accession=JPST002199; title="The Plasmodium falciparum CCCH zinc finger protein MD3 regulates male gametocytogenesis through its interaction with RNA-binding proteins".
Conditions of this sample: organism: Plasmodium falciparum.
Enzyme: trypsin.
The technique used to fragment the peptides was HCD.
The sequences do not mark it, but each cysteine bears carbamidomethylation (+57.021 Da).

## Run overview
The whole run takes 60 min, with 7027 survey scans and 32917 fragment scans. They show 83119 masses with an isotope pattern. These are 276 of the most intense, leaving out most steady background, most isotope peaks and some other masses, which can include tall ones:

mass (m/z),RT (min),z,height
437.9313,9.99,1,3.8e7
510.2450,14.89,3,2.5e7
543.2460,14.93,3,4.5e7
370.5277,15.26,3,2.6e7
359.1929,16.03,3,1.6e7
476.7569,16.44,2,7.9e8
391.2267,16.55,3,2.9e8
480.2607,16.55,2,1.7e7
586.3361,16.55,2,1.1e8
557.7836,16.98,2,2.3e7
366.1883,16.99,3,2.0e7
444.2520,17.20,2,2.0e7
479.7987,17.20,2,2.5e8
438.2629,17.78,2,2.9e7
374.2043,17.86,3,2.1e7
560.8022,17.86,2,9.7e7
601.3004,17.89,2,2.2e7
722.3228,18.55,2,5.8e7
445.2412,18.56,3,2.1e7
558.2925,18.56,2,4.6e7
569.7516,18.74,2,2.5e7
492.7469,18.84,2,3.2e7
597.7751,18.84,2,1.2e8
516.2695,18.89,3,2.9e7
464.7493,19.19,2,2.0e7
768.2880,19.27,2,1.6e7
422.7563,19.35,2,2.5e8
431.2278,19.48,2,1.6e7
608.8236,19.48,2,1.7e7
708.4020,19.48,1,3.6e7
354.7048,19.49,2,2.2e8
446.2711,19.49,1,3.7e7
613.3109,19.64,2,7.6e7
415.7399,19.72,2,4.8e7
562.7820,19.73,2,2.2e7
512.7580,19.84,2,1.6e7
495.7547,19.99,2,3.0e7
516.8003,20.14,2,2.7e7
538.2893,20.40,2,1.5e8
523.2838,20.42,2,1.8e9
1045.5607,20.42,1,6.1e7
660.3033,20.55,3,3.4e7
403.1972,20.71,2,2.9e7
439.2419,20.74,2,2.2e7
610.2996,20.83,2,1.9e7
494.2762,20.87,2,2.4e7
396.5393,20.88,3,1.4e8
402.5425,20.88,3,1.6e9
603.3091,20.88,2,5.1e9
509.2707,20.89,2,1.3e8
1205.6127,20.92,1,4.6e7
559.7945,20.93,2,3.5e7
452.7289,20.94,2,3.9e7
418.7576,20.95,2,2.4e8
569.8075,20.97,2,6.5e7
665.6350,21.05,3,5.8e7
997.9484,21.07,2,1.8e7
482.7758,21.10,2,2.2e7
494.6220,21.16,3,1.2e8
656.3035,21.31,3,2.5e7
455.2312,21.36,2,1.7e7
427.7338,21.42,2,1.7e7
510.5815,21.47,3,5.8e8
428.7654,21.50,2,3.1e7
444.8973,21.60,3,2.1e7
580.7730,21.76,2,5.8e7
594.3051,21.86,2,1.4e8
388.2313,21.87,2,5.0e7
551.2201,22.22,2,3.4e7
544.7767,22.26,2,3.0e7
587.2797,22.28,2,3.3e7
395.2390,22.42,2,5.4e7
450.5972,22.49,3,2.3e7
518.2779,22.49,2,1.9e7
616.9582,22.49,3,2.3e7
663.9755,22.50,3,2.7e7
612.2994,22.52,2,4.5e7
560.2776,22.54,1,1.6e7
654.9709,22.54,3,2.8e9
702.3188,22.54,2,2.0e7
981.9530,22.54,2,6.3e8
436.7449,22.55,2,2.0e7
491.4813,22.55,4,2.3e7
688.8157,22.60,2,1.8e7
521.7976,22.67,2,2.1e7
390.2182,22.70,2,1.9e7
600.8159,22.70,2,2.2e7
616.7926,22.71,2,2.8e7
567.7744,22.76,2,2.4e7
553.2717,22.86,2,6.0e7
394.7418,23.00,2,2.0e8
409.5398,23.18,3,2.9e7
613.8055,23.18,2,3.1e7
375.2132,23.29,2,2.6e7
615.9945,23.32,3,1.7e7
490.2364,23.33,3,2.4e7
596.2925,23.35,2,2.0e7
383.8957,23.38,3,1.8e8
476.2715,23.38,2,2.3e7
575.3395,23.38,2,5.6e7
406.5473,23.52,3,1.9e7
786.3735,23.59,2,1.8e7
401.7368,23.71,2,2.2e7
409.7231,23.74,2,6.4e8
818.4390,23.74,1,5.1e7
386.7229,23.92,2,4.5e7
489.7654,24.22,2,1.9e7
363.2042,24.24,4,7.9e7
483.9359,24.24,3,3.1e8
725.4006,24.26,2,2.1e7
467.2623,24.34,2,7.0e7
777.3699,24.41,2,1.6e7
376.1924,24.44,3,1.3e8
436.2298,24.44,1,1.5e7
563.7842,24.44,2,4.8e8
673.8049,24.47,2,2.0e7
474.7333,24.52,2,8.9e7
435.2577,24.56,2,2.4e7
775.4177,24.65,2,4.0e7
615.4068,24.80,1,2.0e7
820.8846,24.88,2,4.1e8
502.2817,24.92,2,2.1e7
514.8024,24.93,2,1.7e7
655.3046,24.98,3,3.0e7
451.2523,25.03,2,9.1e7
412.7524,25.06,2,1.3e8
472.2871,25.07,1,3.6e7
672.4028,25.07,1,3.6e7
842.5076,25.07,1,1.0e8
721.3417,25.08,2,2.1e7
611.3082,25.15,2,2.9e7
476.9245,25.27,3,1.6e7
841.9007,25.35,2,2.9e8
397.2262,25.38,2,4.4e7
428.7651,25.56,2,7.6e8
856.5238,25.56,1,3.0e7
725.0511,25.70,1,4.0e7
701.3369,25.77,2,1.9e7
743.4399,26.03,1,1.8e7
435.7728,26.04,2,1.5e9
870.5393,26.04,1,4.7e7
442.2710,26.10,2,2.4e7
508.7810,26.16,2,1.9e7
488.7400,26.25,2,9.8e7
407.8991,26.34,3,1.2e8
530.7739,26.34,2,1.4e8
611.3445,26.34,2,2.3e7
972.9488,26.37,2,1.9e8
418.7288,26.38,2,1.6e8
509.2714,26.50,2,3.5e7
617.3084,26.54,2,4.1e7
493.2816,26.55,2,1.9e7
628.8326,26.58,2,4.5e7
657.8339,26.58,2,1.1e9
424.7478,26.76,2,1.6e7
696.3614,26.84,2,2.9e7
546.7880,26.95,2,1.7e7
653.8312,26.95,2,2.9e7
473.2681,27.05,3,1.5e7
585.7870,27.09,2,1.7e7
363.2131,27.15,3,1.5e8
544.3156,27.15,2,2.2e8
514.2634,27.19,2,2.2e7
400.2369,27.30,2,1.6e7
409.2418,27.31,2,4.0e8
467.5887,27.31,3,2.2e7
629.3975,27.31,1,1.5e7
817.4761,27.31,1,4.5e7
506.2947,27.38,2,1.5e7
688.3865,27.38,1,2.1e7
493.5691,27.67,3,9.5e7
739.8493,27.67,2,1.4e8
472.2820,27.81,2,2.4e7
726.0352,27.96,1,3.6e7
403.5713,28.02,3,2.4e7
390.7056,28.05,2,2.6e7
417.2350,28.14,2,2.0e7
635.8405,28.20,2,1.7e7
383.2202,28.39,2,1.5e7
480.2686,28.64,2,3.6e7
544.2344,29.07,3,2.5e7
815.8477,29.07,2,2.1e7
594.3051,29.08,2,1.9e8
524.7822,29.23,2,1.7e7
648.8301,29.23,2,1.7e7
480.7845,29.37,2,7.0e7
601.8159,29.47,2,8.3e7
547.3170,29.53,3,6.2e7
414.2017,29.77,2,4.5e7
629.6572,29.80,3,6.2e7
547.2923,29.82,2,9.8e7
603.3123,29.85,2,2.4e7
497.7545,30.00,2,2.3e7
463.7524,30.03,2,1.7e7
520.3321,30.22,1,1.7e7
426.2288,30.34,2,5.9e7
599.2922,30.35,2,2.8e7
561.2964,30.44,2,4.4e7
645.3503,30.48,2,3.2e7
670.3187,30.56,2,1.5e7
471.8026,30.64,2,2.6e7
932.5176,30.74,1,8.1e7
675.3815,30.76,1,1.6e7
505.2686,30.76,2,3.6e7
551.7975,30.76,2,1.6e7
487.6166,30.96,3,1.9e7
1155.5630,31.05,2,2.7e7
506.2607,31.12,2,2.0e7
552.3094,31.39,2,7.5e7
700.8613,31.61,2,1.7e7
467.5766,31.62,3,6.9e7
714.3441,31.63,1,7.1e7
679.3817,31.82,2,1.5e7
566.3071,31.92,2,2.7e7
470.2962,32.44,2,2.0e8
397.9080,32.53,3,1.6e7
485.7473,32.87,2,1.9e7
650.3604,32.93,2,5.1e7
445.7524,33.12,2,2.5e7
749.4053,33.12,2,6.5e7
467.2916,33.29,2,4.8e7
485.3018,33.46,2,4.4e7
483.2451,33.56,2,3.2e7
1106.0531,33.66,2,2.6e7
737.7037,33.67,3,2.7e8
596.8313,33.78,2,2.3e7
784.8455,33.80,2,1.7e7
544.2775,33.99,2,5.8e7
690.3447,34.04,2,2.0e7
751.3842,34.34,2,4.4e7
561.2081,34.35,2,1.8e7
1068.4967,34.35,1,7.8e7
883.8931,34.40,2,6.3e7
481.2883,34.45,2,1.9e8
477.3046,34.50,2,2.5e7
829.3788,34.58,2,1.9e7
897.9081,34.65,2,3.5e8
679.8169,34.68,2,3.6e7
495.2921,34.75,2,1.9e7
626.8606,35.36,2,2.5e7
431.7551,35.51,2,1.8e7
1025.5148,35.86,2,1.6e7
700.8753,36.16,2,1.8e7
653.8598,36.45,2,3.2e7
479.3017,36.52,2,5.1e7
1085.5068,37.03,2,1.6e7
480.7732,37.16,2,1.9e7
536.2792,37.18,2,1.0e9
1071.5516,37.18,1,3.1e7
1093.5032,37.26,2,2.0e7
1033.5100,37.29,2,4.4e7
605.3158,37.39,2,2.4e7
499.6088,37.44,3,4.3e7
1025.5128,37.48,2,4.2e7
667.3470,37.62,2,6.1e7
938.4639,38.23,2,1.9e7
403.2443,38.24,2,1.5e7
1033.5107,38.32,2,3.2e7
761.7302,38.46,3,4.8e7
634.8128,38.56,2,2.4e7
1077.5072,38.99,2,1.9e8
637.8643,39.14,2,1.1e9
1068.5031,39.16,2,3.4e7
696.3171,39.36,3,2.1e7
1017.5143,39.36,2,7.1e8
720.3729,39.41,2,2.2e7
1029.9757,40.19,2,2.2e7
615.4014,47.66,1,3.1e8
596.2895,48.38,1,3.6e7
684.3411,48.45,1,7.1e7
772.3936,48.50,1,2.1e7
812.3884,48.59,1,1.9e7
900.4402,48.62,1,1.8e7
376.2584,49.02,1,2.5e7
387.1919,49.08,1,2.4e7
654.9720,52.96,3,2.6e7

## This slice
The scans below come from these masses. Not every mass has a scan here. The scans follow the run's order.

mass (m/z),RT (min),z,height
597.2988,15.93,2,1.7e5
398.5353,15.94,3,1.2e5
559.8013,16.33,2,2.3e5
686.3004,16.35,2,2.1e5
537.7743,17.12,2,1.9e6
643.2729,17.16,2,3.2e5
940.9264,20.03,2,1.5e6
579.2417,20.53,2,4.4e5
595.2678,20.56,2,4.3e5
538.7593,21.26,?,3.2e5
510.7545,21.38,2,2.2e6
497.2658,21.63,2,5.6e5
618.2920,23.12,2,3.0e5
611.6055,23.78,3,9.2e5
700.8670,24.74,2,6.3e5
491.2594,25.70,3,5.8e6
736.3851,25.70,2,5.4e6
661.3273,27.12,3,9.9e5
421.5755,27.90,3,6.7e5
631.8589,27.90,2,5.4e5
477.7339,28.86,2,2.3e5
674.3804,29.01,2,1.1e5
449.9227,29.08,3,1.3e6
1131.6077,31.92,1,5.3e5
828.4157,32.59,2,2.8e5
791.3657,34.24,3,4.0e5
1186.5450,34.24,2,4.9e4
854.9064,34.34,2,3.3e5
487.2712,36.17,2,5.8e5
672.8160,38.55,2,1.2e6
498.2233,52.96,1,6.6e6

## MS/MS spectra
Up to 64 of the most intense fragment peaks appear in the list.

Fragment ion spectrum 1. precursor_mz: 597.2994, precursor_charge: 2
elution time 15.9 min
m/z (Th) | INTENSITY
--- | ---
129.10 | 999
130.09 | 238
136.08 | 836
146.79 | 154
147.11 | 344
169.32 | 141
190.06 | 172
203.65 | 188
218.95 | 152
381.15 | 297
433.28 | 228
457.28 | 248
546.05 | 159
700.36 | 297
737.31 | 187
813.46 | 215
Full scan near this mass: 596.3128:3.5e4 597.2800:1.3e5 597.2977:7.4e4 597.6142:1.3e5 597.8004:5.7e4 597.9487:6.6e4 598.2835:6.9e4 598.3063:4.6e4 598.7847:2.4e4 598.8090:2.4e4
Best hit: ENHINEPNVK [highly likely]
Fragment annotation: 129.10 = y1-H2O+ | 130.09 = y1-NH3+ | 147.11 = y1+ | 381.15 = b3+ | 457.28 = y4+ | 700.36 = y6+

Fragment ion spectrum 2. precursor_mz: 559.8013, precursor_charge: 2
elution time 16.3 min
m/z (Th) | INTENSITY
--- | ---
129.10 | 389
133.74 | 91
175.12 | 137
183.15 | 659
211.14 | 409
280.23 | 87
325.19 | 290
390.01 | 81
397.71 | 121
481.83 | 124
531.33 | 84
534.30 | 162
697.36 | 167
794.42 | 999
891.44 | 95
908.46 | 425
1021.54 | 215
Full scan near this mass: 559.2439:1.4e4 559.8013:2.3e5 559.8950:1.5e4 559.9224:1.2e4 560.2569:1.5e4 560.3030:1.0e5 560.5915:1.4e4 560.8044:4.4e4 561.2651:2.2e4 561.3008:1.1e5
Best hit: PLNPYGSSKR [almost certain]
Fragment annotation: 175.12 = y1+ | 183.15 = a2+ | 211.14 = b2+ | 325.19 = b3+ | 397.71 = y7++ | 534.30 = y5+ | 697.36 = y6+ | 794.42 = y7+ | 891.44 = y8-NH3+ | 908.46 = y8+ | 1021.54 = y9+

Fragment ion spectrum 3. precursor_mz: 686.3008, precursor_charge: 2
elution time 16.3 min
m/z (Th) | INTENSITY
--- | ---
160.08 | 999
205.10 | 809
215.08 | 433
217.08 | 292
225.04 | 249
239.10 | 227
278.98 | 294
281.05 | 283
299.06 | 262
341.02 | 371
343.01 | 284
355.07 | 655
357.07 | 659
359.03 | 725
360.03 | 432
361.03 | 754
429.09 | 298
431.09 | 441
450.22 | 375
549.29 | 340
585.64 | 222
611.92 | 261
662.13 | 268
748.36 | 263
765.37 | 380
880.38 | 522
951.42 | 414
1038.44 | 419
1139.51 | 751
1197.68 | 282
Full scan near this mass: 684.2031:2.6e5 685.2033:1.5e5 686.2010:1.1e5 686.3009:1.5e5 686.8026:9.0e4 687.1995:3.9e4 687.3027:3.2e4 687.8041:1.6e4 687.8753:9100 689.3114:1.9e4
Best hit: MTTSADTDVDTSK [almost certain]
Fragment annotation: 205.10 = a2+ | 215.08 = b2-H2O+ | 450.22 = y4+ | 549.29 = y5+ | 765.37 = y7+ | 880.38 = y8+ | 951.42 = y9+ | 1038.44 = y10+ | 1139.51 = y11+

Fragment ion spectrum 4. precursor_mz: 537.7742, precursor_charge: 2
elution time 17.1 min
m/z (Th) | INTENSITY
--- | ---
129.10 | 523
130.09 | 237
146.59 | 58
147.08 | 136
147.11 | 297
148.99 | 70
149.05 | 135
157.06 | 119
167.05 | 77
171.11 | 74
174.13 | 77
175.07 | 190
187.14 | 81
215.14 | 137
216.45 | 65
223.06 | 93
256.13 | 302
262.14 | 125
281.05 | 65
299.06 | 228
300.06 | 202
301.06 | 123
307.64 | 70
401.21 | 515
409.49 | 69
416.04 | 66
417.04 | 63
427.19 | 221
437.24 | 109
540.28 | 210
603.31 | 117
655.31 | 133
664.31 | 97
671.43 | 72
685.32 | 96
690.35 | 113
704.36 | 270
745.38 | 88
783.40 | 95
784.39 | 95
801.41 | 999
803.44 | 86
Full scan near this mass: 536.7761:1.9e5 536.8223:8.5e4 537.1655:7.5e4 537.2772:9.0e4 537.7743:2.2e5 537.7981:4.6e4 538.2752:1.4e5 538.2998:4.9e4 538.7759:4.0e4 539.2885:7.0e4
Best hit: SSVPTNNIDK [almost certain]
Fragment annotation: 129.10 = y1-H2O+ | 130.09 = y1-NH3+ | 147.08 = a2+ | 147.11 = y1+ | 157.06 = b2-H2O+ | 175.07 = b2+ | 256.13 = b3-H2O+ | 262.14 = y2+ | 401.21 = y7++ | 427.19 = PTNN internal | 540.28 = PTNNI internal | 603.31 = y5+ | 655.31 = PTNNID internal | 704.36 = y6+ | 783.40 = y7-H2O+ | 784.39 = y7-NH3+ | 801.41 = y7+

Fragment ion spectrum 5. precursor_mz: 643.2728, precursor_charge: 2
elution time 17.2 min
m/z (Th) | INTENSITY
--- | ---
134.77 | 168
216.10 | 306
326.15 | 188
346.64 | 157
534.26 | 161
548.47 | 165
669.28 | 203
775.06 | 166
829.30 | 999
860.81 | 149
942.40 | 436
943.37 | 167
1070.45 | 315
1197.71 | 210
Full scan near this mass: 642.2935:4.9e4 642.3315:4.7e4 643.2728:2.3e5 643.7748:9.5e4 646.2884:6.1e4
Best hit: NTQICCYNGR [highly likely]
Fragment annotation: 216.10 = b2+ | 326.15 = b3-H2O+ | 669.28 = y5+ | 829.30 = y6+ | 942.40 = y7+ | 1070.45 = y8+

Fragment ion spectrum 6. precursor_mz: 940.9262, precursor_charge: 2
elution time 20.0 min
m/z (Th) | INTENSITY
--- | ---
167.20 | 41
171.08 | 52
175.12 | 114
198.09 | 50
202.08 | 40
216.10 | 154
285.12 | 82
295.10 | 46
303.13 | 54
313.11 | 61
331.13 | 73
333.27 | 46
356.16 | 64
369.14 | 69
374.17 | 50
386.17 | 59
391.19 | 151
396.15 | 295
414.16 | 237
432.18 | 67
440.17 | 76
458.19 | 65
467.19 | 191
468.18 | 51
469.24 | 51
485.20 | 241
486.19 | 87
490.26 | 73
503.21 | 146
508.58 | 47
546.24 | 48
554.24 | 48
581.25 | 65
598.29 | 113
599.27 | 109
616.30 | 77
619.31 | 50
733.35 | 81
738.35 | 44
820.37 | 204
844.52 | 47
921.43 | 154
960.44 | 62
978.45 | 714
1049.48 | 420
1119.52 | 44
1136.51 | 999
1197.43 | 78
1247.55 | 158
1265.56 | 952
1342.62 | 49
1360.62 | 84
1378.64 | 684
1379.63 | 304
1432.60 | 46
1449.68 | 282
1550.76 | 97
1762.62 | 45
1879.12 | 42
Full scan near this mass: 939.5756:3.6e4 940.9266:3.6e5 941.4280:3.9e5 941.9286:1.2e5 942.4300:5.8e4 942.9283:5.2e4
Best hit: ESNTALESAGTSNEVSER [almost certain]
Fragment annotation: 175.12 = y1+ | 198.09 = NT-H2O internal | 202.08 = SN internal | 216.10 = NT internal | 303.13 = a3+ | 313.11 = b3-H2O+ | 331.13 = b3+ | 374.17 = y3-NH3+ | 391.19 = y3+ | 414.16 = b4-H2O+ | 432.18 = b4+ | 485.20 = b5-H2O+ | 486.19 = b5-NH3+ | 490.26 = y4+ | 503.21 = b5+ | 598.29 = b6-H2O+ | 599.27 = b6-NH3+ | 616.30 = b6+ | 619.31 = y5+ | 733.35 = y6+ | 820.37 = y7+ | 921.43 = y8+ | 960.44 = b10+ | 978.45 = y9+ | 1049.48 = y10+ | 1136.51 = y11+ | 1247.55 = y12-H2O+ | 1265.56 = y12+ | 1360.62 = y13-H2O+ | 1378.64 = y13+ | 1449.68 = y14+ | 1550.76 = y15+

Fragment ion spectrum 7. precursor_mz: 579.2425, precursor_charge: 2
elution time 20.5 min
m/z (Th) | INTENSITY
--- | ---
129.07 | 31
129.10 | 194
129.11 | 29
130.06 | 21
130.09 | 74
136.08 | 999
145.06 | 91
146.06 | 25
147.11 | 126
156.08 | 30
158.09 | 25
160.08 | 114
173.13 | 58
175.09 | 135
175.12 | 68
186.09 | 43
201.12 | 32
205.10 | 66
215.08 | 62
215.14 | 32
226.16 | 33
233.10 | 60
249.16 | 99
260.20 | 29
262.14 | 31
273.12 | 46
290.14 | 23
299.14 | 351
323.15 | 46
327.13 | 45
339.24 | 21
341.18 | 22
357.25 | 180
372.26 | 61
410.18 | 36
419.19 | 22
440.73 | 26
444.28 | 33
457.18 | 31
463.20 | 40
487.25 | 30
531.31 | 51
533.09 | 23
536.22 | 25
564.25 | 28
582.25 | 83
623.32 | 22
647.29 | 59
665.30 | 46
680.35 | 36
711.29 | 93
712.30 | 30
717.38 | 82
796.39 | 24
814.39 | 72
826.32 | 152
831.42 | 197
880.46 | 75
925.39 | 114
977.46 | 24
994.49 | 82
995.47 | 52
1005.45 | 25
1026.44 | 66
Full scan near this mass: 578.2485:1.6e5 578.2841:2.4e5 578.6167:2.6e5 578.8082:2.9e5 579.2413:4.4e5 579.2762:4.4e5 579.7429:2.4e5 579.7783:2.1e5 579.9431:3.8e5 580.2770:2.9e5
Best hit: MTVDEYEDR [almost certain]
Fragment annotation: 129.11 = imm(R) | 136.08 = imm(Y) | 158.09 = y1-NH3+ | 175.12 = y1+ | 205.10 = a2+ | 215.08 = b2-H2O+ | 233.10 = b2+ | 273.12 = y2-NH3+ | 290.14 = y2+ | 419.19 = y3+ | 463.20 = y7++ | 582.25 = y4+ | 711.29 = y5+ | 826.32 = y6+ | 925.39 = y7+ | 1026.44 = y8+
Likely interfering peptide: YYNGESSPLK/2 at m/z 579.28, with 147.11 = y1+ | 260.20 = y2+ | 327.13 = b2+ | 357.25 = y3+ | 444.28 = y4+ | 531.31 = y5+ | 717.38 = y7+ | 831.42 = y8+ | 994.49 = y9+

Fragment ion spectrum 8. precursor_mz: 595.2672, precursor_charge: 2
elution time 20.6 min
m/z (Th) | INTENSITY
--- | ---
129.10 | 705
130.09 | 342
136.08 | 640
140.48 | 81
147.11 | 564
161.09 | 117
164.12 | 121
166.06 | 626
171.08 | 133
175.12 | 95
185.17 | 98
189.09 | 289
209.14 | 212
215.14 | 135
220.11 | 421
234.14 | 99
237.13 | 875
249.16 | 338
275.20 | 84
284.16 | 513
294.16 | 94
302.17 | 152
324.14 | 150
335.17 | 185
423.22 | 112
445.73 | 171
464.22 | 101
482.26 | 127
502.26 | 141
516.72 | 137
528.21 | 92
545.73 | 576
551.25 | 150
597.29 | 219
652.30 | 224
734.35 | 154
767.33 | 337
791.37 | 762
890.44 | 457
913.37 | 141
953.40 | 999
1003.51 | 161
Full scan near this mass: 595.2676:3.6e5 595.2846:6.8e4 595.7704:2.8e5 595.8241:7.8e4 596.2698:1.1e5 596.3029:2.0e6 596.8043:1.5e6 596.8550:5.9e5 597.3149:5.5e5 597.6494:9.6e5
Best hit: VHWDTSEGMK [almost certain]
Fragment annotation: 129.10 = y1-H2O+ | 130.09 = y1-NH3+ | 147.11 = y1+ | 209.14 = a2+ | 237.13 = b2+ | 335.17 = y3+ | 423.22 = b3+ | 464.22 = y4+ | 545.73 = y9++ | 551.25 = y5+ | 652.30 = y6+ | 767.33 = y7+ | 953.40 = y8+

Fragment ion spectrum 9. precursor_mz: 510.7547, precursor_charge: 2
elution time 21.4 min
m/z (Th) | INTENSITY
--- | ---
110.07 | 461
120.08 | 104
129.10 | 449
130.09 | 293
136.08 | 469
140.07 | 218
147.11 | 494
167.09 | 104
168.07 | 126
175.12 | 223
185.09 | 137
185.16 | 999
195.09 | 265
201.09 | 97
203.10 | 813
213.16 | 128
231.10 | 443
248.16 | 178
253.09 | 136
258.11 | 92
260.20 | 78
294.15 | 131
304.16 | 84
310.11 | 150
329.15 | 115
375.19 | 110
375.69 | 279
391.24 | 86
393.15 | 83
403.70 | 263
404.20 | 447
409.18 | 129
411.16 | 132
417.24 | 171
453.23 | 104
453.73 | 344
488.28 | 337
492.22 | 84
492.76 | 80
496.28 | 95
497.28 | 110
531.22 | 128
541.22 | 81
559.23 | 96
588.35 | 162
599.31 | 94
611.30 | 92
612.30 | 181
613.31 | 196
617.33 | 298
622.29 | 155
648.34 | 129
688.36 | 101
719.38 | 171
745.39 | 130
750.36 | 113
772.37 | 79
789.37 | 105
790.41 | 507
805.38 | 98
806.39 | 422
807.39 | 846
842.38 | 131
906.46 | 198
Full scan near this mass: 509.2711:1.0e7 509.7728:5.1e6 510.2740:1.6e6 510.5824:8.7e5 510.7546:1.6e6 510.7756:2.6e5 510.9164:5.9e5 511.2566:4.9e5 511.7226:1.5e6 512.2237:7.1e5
Best hit: TEAAEQMLK [almost certain]
Fragment annotation: 129.10 = y1-H2O+ | 130.09 = y1-NH3+ | 147.11 = y1+ | 203.10 = a2+ | 231.10 = b2+ | 260.20 = y2+ | 329.15 = AEQ internal | 391.24 = y3+ | 648.34 = y5+ | 719.38 = y6+ | 790.41 = y7+

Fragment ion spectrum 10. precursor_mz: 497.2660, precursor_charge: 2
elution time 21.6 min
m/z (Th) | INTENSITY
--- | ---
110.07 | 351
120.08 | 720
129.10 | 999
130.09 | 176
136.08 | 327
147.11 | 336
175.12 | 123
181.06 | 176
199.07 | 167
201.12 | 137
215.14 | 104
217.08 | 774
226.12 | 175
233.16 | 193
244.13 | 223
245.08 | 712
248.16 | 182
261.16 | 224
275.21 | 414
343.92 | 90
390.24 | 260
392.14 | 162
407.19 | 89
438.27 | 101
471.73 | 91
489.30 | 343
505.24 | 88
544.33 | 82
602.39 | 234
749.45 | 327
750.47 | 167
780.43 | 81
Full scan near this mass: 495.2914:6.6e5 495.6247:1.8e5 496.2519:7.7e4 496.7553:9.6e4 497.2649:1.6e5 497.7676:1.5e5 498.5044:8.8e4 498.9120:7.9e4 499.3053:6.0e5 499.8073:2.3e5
Best hit: DEFLVDKK [almost certain]
Fragment annotation: 120.08 = imm(F) | 129.10 = y1-H2O+ | 130.09 = y1-NH3+ | 147.11 = y1+ | 217.08 = a2+ | 233.16 = FL-CO internal | 244.13 = DK internal | 245.08 = b2+ | 261.16 = FL internal | 275.21 = y2+ | 390.24 = y3+ | 392.14 = b3+ | 489.30 = y4+ | 505.24 = b4+ | 602.39 = y5+ | 749.45 = y6+

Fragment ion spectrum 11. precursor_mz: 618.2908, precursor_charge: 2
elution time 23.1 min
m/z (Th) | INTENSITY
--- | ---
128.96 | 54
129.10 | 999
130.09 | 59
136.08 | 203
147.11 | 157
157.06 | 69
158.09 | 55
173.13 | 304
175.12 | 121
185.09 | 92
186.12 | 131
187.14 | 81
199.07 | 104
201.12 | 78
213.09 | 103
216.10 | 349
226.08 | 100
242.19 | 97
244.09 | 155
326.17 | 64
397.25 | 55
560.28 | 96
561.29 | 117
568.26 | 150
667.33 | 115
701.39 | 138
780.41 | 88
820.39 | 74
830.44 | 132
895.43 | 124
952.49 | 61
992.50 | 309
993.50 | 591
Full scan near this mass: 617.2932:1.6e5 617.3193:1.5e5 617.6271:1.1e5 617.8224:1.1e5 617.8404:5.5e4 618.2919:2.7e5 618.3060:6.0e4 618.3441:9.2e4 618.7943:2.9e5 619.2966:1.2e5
Best hit: NEPDIVYEEK [almost certain]
Fragment annotation: 129.10 = y1-H2O+ | 130.09 = y1-NH3+ | 136.08 = imm(Y) | 147.11 = y1+ | 216.10 = a2+ | 226.08 = b2-H2O+ | 244.09 = b2+ | 326.17 = PDI internal | 568.26 = y4+ | 667.33 = y5+ | 992.50 = y8+

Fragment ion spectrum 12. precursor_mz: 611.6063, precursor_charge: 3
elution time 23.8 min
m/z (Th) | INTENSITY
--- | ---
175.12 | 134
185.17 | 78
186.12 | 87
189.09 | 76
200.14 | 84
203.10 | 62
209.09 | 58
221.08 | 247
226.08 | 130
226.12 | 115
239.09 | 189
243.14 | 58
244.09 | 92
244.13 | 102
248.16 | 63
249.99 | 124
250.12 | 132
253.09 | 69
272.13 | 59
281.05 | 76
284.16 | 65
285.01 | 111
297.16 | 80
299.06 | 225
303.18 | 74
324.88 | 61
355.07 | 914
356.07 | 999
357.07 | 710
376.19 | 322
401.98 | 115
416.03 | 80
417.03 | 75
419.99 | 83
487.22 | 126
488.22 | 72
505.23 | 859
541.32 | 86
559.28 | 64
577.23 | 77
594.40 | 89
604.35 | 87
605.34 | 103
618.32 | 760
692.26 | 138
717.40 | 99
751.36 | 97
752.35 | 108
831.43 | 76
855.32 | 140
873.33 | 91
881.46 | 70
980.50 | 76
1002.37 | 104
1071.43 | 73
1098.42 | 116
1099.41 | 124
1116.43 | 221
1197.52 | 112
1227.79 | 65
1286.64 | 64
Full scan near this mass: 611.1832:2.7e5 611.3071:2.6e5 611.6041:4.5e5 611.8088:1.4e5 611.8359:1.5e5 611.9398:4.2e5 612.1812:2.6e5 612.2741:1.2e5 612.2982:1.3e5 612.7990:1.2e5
Best hit: ENVDHDYENVIESNR [almost certain]
Fragment annotation: 175.12 = y1+ | 226.08 = b2-H2O+ | 244.09 = b2+ | 272.13 = y2-NH3+ | 376.19 = y3+ | 487.22 = y4-H2O+ | 488.22 = y4-NH3+ | 505.23 = y4+ | 577.23 = b5-H2O+ | 618.32 = y5+ | 692.26 = b6-H2O+ | 717.40 = y6+ | 831.43 = y7+ | 855.32 = b7-H2O+ | 873.33 = b7+ | 1002.37 = b8+ | 1098.42 = b9-H2O+ | 1099.41 = b9-NH3+ | 1116.43 = b9+

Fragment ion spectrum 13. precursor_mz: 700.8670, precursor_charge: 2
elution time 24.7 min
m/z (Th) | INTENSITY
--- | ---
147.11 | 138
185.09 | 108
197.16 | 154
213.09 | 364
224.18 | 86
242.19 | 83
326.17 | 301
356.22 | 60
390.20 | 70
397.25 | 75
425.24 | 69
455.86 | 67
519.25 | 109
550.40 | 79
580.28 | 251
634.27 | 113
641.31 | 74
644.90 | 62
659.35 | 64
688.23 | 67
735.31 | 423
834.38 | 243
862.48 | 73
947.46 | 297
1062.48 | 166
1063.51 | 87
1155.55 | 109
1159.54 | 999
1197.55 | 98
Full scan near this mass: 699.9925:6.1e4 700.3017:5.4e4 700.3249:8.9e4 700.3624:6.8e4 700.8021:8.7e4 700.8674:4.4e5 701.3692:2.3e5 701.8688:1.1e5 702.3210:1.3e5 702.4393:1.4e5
Best hit: KIPDLVTDENEK [almost certain]
Fragment annotation: 147.11 = y1+ | 185.09 = PD-CO internal | 213.09 = PD internal | 224.18 = b2-H2O+ | 242.19 = b2+ | 326.17 = IPD internal | 390.20 = y3+ | 425.24 = PDLV internal | 519.25 = y4+ | 580.28 = y10++ | 634.27 = y5+ | 641.31 = PDLVTD internal | 735.31 = y6+ | 834.38 = y7+ | 947.46 = y8+ | 1062.48 = y9+ | 1159.54 = y10+

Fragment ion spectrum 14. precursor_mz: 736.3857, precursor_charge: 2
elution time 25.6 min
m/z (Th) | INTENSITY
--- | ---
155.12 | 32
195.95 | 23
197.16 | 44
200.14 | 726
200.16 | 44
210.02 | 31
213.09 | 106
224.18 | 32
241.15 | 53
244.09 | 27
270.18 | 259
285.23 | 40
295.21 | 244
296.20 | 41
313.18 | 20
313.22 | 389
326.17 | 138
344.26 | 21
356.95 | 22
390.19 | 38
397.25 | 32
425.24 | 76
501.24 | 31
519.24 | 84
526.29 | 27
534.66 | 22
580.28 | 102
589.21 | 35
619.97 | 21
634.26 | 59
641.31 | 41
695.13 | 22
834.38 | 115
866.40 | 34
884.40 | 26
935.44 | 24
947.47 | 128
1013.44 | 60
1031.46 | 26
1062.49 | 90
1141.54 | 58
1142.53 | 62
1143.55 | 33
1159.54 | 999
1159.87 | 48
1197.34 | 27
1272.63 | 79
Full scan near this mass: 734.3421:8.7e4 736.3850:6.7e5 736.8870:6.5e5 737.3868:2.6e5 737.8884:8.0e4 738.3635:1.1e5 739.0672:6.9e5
Relative to scan 13, the neutral mass is about 71.04 Da heavier. Shared peaks include scan 13's y3+, y4+, y5+, y7+, y8+, y9+, y10+ and y10++. Shifted by that mass: that scan's b2+ to 313.22 (b3+ here).
Best hit: AKIPDLVTDENEK [almost certain]
Fragment annotation: 200.14 = b2+ | 213.09 = PD internal | 244.09 = EN internal | 285.23 = a3+ | 295.21 = b3-H2O+ | 296.20 = b3-NH3+ | 313.22 = b3+ | 326.17 = IPD internal | 390.19 = y3+ | 425.24 = PDLV internal | 501.24 = y4-H2O+ | 519.24 = y4+ | 526.29 = PDLVT internal | 580.28 = y10++ | 634.26 = y5+ | 641.31 = PDLVTD internal | 834.38 = y7+ | 947.47 = y8+ | 1062.49 = y9+ | 1141.54 = y10-H2O+ | 1142.53 = y10-NH3+ | 1159.54 = y10+ | 1272.63 = y11+

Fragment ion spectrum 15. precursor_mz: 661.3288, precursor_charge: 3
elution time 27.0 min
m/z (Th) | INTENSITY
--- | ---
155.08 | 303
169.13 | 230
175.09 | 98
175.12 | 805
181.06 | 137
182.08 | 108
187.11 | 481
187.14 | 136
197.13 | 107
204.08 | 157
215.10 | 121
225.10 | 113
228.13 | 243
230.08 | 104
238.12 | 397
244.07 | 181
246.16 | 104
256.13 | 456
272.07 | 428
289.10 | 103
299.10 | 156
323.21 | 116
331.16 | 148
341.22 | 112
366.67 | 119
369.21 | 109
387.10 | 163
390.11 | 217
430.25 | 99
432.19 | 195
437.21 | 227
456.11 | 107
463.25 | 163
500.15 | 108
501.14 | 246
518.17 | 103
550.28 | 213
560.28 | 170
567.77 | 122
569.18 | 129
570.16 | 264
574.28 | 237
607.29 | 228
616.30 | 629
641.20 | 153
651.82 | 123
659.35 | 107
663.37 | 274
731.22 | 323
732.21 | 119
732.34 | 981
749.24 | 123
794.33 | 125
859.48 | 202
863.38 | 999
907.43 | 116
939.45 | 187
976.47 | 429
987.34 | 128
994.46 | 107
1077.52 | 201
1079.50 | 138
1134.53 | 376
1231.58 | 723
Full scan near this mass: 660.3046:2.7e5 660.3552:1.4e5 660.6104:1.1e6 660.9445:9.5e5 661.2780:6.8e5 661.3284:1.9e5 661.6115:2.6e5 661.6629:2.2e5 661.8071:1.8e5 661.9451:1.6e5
Best hit: DVEPSHEISEPVLSGTTGK [highly likely]
Fragment annotation: 187.11 = a2+ | 215.10 = b2+ | 430.25 = y9++ | 463.25 = y5+ | 550.28 = y6+ | 659.35 = y13++ | 663.37 = y7+ | 794.33 = b7+ | 859.48 = y9+ | 907.43 = b8+ | 994.46 = b9+
Likely interfering peptide: QCDNCAPGTLMASHFDR/3 at m/z 660.61, with 175.12 = y1+ | 289.10 = b2+ | 437.21 = y3+ | 518.17 = b4+ | 574.28 = y4+ | 732.34 = y6+ | 749.24 = b6+ | 863.38 = y7+ | 976.47 = y8+ | 1077.52 = y9+ | 1134.53 = y10+ | 1231.58 = y11+

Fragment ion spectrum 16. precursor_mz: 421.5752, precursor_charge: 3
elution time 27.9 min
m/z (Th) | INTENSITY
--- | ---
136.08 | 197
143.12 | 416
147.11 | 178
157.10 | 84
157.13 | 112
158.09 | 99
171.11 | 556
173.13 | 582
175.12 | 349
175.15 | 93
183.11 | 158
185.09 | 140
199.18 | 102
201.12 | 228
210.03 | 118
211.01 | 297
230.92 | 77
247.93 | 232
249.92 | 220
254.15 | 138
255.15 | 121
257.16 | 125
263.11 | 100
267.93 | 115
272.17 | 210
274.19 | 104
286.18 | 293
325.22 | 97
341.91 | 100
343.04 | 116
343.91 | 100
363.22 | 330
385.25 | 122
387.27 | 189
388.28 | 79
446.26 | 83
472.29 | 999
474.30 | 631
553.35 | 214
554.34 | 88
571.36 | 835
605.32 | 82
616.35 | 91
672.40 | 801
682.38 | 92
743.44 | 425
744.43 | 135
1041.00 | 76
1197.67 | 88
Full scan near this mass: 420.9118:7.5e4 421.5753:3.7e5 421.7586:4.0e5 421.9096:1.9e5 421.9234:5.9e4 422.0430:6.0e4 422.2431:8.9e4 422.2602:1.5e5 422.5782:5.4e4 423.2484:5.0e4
Best hit: LKFDTSPSIVR [almost certain]
Fragment annotation: 158.09 = y1-NH3+ | 175.12 = y1+ | 257.16 = y2-NH3+ | 274.19 = y2+ | 286.18 = y5++ | 387.27 = y3+ | 474.30 = y4+ | 553.35 = y5-H2O+ | 571.36 = y5+ | 605.32 = b5+

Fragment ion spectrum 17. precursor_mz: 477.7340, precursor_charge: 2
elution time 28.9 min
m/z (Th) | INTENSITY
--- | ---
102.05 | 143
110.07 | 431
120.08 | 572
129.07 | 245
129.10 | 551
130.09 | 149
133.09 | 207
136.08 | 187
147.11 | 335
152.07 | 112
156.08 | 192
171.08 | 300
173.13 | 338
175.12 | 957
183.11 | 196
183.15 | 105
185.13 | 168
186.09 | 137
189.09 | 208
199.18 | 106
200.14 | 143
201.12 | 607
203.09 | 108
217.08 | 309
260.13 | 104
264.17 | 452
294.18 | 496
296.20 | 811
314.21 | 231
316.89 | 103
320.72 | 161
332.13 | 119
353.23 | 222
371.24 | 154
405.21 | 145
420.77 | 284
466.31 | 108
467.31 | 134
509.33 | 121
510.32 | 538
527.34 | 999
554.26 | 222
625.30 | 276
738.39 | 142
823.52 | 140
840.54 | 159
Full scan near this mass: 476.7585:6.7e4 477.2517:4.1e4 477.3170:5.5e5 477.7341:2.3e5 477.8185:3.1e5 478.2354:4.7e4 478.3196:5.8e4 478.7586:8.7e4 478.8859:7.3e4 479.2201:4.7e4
Best hit: TDIAMEFK [almost certain]
Fragment annotation: 102.05 = imm(E) | 120.08 = imm(F) | 129.10 = y1-H2O+ | 130.09 = y1-NH3+ | 147.11 = y1+ | 189.09 = a2+ | 217.08 = b2+ | 294.18 = y2+ | 332.13 = AME internal | 405.21 = y3-H2O+ | 554.26 = y4+ | 625.30 = y5+ | 738.39 = y6+

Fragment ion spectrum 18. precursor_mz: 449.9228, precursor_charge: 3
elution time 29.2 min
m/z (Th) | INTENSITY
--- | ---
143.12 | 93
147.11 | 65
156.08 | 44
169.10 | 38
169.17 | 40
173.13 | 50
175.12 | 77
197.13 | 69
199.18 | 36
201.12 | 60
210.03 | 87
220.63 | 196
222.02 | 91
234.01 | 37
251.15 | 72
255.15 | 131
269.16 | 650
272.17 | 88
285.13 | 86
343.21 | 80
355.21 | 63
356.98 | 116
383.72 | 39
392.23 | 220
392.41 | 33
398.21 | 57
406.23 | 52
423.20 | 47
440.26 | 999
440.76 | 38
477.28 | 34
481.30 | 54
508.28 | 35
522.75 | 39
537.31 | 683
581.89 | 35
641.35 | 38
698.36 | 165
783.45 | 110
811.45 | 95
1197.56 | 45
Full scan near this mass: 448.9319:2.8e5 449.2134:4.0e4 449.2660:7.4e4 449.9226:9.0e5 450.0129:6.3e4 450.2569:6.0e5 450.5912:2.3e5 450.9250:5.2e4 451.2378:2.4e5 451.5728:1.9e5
Best hit: KFHLDGIPPAPR [almost certain]
Fragment annotation: 169.10 = PA internal | 175.12 = y1+ | 220.63 = y4++ | 251.15 = HL internal | 255.15 = y2-NH3+ | 269.16 = y5++ | 272.17 = y2+ | 285.13 = FH internal | 343.21 = y3+ | 406.23 = b7++ | 423.20 = HLDG internal | 440.26 = y4+ | 537.31 = y5+ | 698.36 = b6+ | 783.45 = a7+ | 811.45 = b7+

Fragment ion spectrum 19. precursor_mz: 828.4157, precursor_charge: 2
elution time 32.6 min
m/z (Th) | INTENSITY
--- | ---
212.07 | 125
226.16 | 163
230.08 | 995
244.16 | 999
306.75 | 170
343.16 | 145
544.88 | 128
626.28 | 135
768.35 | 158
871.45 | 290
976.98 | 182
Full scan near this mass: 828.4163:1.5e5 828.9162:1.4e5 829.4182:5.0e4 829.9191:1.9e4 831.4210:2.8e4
Best hit: DNITNNILDDNAVPK [highly likely]
Fragment annotation: 212.07 = b2-H2O+ | 226.16 = y2-H2O+ | 230.08 = b2+ | 244.16 = y2+ | 343.16 = b3+ | 768.35 = b7-NH3+ | 871.45 = y8+

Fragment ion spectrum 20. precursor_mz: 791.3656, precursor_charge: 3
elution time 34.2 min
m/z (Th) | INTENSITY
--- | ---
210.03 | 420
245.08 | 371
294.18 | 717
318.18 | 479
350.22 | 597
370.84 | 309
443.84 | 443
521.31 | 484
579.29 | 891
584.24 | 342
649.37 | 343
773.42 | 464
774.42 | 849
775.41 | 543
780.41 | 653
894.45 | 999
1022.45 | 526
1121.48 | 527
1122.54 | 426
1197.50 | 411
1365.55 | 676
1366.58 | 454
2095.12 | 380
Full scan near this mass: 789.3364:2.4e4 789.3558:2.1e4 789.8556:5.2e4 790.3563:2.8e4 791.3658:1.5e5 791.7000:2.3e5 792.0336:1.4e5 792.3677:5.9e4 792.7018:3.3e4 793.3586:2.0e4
Best hit: IVHDNPDTNDEDINMQNLFK [almost certain]
Fragment annotation: 245.08 = DE internal | 294.18 = y2+ | 350.22 = b3+ | 521.31 = y4+ | 579.29 = b5+ | 649.37 = y5+ | 780.41 = y6+ | 894.45 = y7+ | 1121.48 = b10+ | 1365.55 = b12+

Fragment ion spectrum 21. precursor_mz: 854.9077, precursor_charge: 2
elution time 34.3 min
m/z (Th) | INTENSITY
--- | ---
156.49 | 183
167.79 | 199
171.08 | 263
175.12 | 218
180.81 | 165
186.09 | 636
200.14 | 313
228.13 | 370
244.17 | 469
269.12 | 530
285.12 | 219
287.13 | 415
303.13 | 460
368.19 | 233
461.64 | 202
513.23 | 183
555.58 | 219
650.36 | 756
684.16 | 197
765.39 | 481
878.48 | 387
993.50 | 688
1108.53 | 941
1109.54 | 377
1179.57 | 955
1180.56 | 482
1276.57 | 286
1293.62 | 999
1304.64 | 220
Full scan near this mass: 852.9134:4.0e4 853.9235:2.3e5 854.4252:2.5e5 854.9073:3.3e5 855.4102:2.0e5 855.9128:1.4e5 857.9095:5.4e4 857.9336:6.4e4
Best hit: STNLNADDIDFTNLR [almost certain]
Fragment annotation: 171.08 = b2-H2O+ | 175.12 = y1+ | 186.09 = NA internal | 200.14 = NL-CO internal | 228.13 = NL internal | 285.12 = b3-H2O+ | 303.13 = b3+ | 513.23 = b5-NH3+ | 650.36 = y5+ | 765.39 = y6+ | 878.48 = y7+ | 993.50 = y8+ | 1108.53 = y9+ | 1179.57 = y10+ | 1276.57 = y11-NH3+ | 1293.62 = y11+

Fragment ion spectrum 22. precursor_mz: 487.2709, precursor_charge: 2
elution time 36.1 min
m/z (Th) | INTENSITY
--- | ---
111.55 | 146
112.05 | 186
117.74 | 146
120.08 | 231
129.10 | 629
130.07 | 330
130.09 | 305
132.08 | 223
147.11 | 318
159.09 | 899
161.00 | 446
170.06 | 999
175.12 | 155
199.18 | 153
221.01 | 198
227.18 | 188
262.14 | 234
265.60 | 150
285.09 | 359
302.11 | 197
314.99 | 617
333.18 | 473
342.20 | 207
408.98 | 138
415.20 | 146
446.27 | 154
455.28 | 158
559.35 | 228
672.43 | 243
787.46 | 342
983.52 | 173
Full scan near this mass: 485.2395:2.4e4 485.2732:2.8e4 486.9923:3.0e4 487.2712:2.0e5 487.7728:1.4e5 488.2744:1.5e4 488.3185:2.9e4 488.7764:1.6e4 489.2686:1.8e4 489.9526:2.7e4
Best hit: WDILIADK [almost certain]
Fragment annotation: 129.10 = y1-H2O+ | 130.09 = y1-NH3+ | 147.11 = y1+ | 159.09 = imm(W) | 262.14 = y2+ | 302.11 = b2+ | 333.18 = y3+ | 342.20 = DIL internal | 415.20 = b3+ | 446.27 = y4+ | 559.35 = y5+ | 672.43 = y6+ | 787.46 = y7+

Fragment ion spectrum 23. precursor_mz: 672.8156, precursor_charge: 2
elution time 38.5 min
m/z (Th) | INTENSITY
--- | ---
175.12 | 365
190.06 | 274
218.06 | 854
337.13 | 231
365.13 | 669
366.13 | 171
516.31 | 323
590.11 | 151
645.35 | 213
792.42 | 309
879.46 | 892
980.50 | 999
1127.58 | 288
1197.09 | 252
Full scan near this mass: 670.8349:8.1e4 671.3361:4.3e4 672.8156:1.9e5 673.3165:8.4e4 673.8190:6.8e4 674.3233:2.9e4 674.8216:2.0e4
Best hit: CGFTSFEELVR [almost certain]
Fragment annotation: 175.12 = y1+ | 190.06 = a2+ | 218.06 = b2+ | 337.13 = a3+ | 365.13 = b3+ | 516.31 = y4+ | 645.35 = y5+ | 792.42 = y6+ | 879.46 = y7+ | 980.50 = y8+ | 1127.58 = y9+

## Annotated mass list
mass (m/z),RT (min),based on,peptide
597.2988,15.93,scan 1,ENHINEPNVK
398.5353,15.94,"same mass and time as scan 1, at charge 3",ENHINEPNVK
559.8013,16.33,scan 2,PLNPYGSSKR
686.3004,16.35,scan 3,MTTSADTDVDTSK
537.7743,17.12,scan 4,SSVPTNNIDK
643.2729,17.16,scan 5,NTQICCYNGR
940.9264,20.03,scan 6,ESNTALESAGTSNEVSER
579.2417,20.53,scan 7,MTVDEYEDR
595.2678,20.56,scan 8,VHWDTSEGMK
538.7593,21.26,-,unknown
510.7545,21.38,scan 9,TEAAEQMLK
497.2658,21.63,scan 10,DEFLVDKK
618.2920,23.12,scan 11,NEPDIVYEEK
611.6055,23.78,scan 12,ENVDHDYENVIESNR
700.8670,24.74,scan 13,KIPDLVTDENEK
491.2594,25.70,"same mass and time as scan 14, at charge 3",AKIPDLVTDENEK
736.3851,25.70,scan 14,AKIPDLVTDENEK
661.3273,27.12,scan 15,DVEPSHEISEPVLSGTTGK
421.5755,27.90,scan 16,LKFDTSPSIVR
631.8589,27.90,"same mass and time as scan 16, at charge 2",LKFDTSPSIVR
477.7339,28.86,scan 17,TDIAMEFK
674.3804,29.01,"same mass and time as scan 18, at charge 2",KFHLDGIPPAPR
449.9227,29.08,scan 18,KFHLDGIPPAPR
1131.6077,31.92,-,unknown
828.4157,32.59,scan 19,DNITNNILDDNAVPK
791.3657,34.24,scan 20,IVHDNPDTNDEDINMQNLFK
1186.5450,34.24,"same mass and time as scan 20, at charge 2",IVHDNPDTNDEDINMQNLFK
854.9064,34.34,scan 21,STNLNADDIDFTNLR
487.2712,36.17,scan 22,WDILIADK
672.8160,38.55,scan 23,CGFTSFEELVR
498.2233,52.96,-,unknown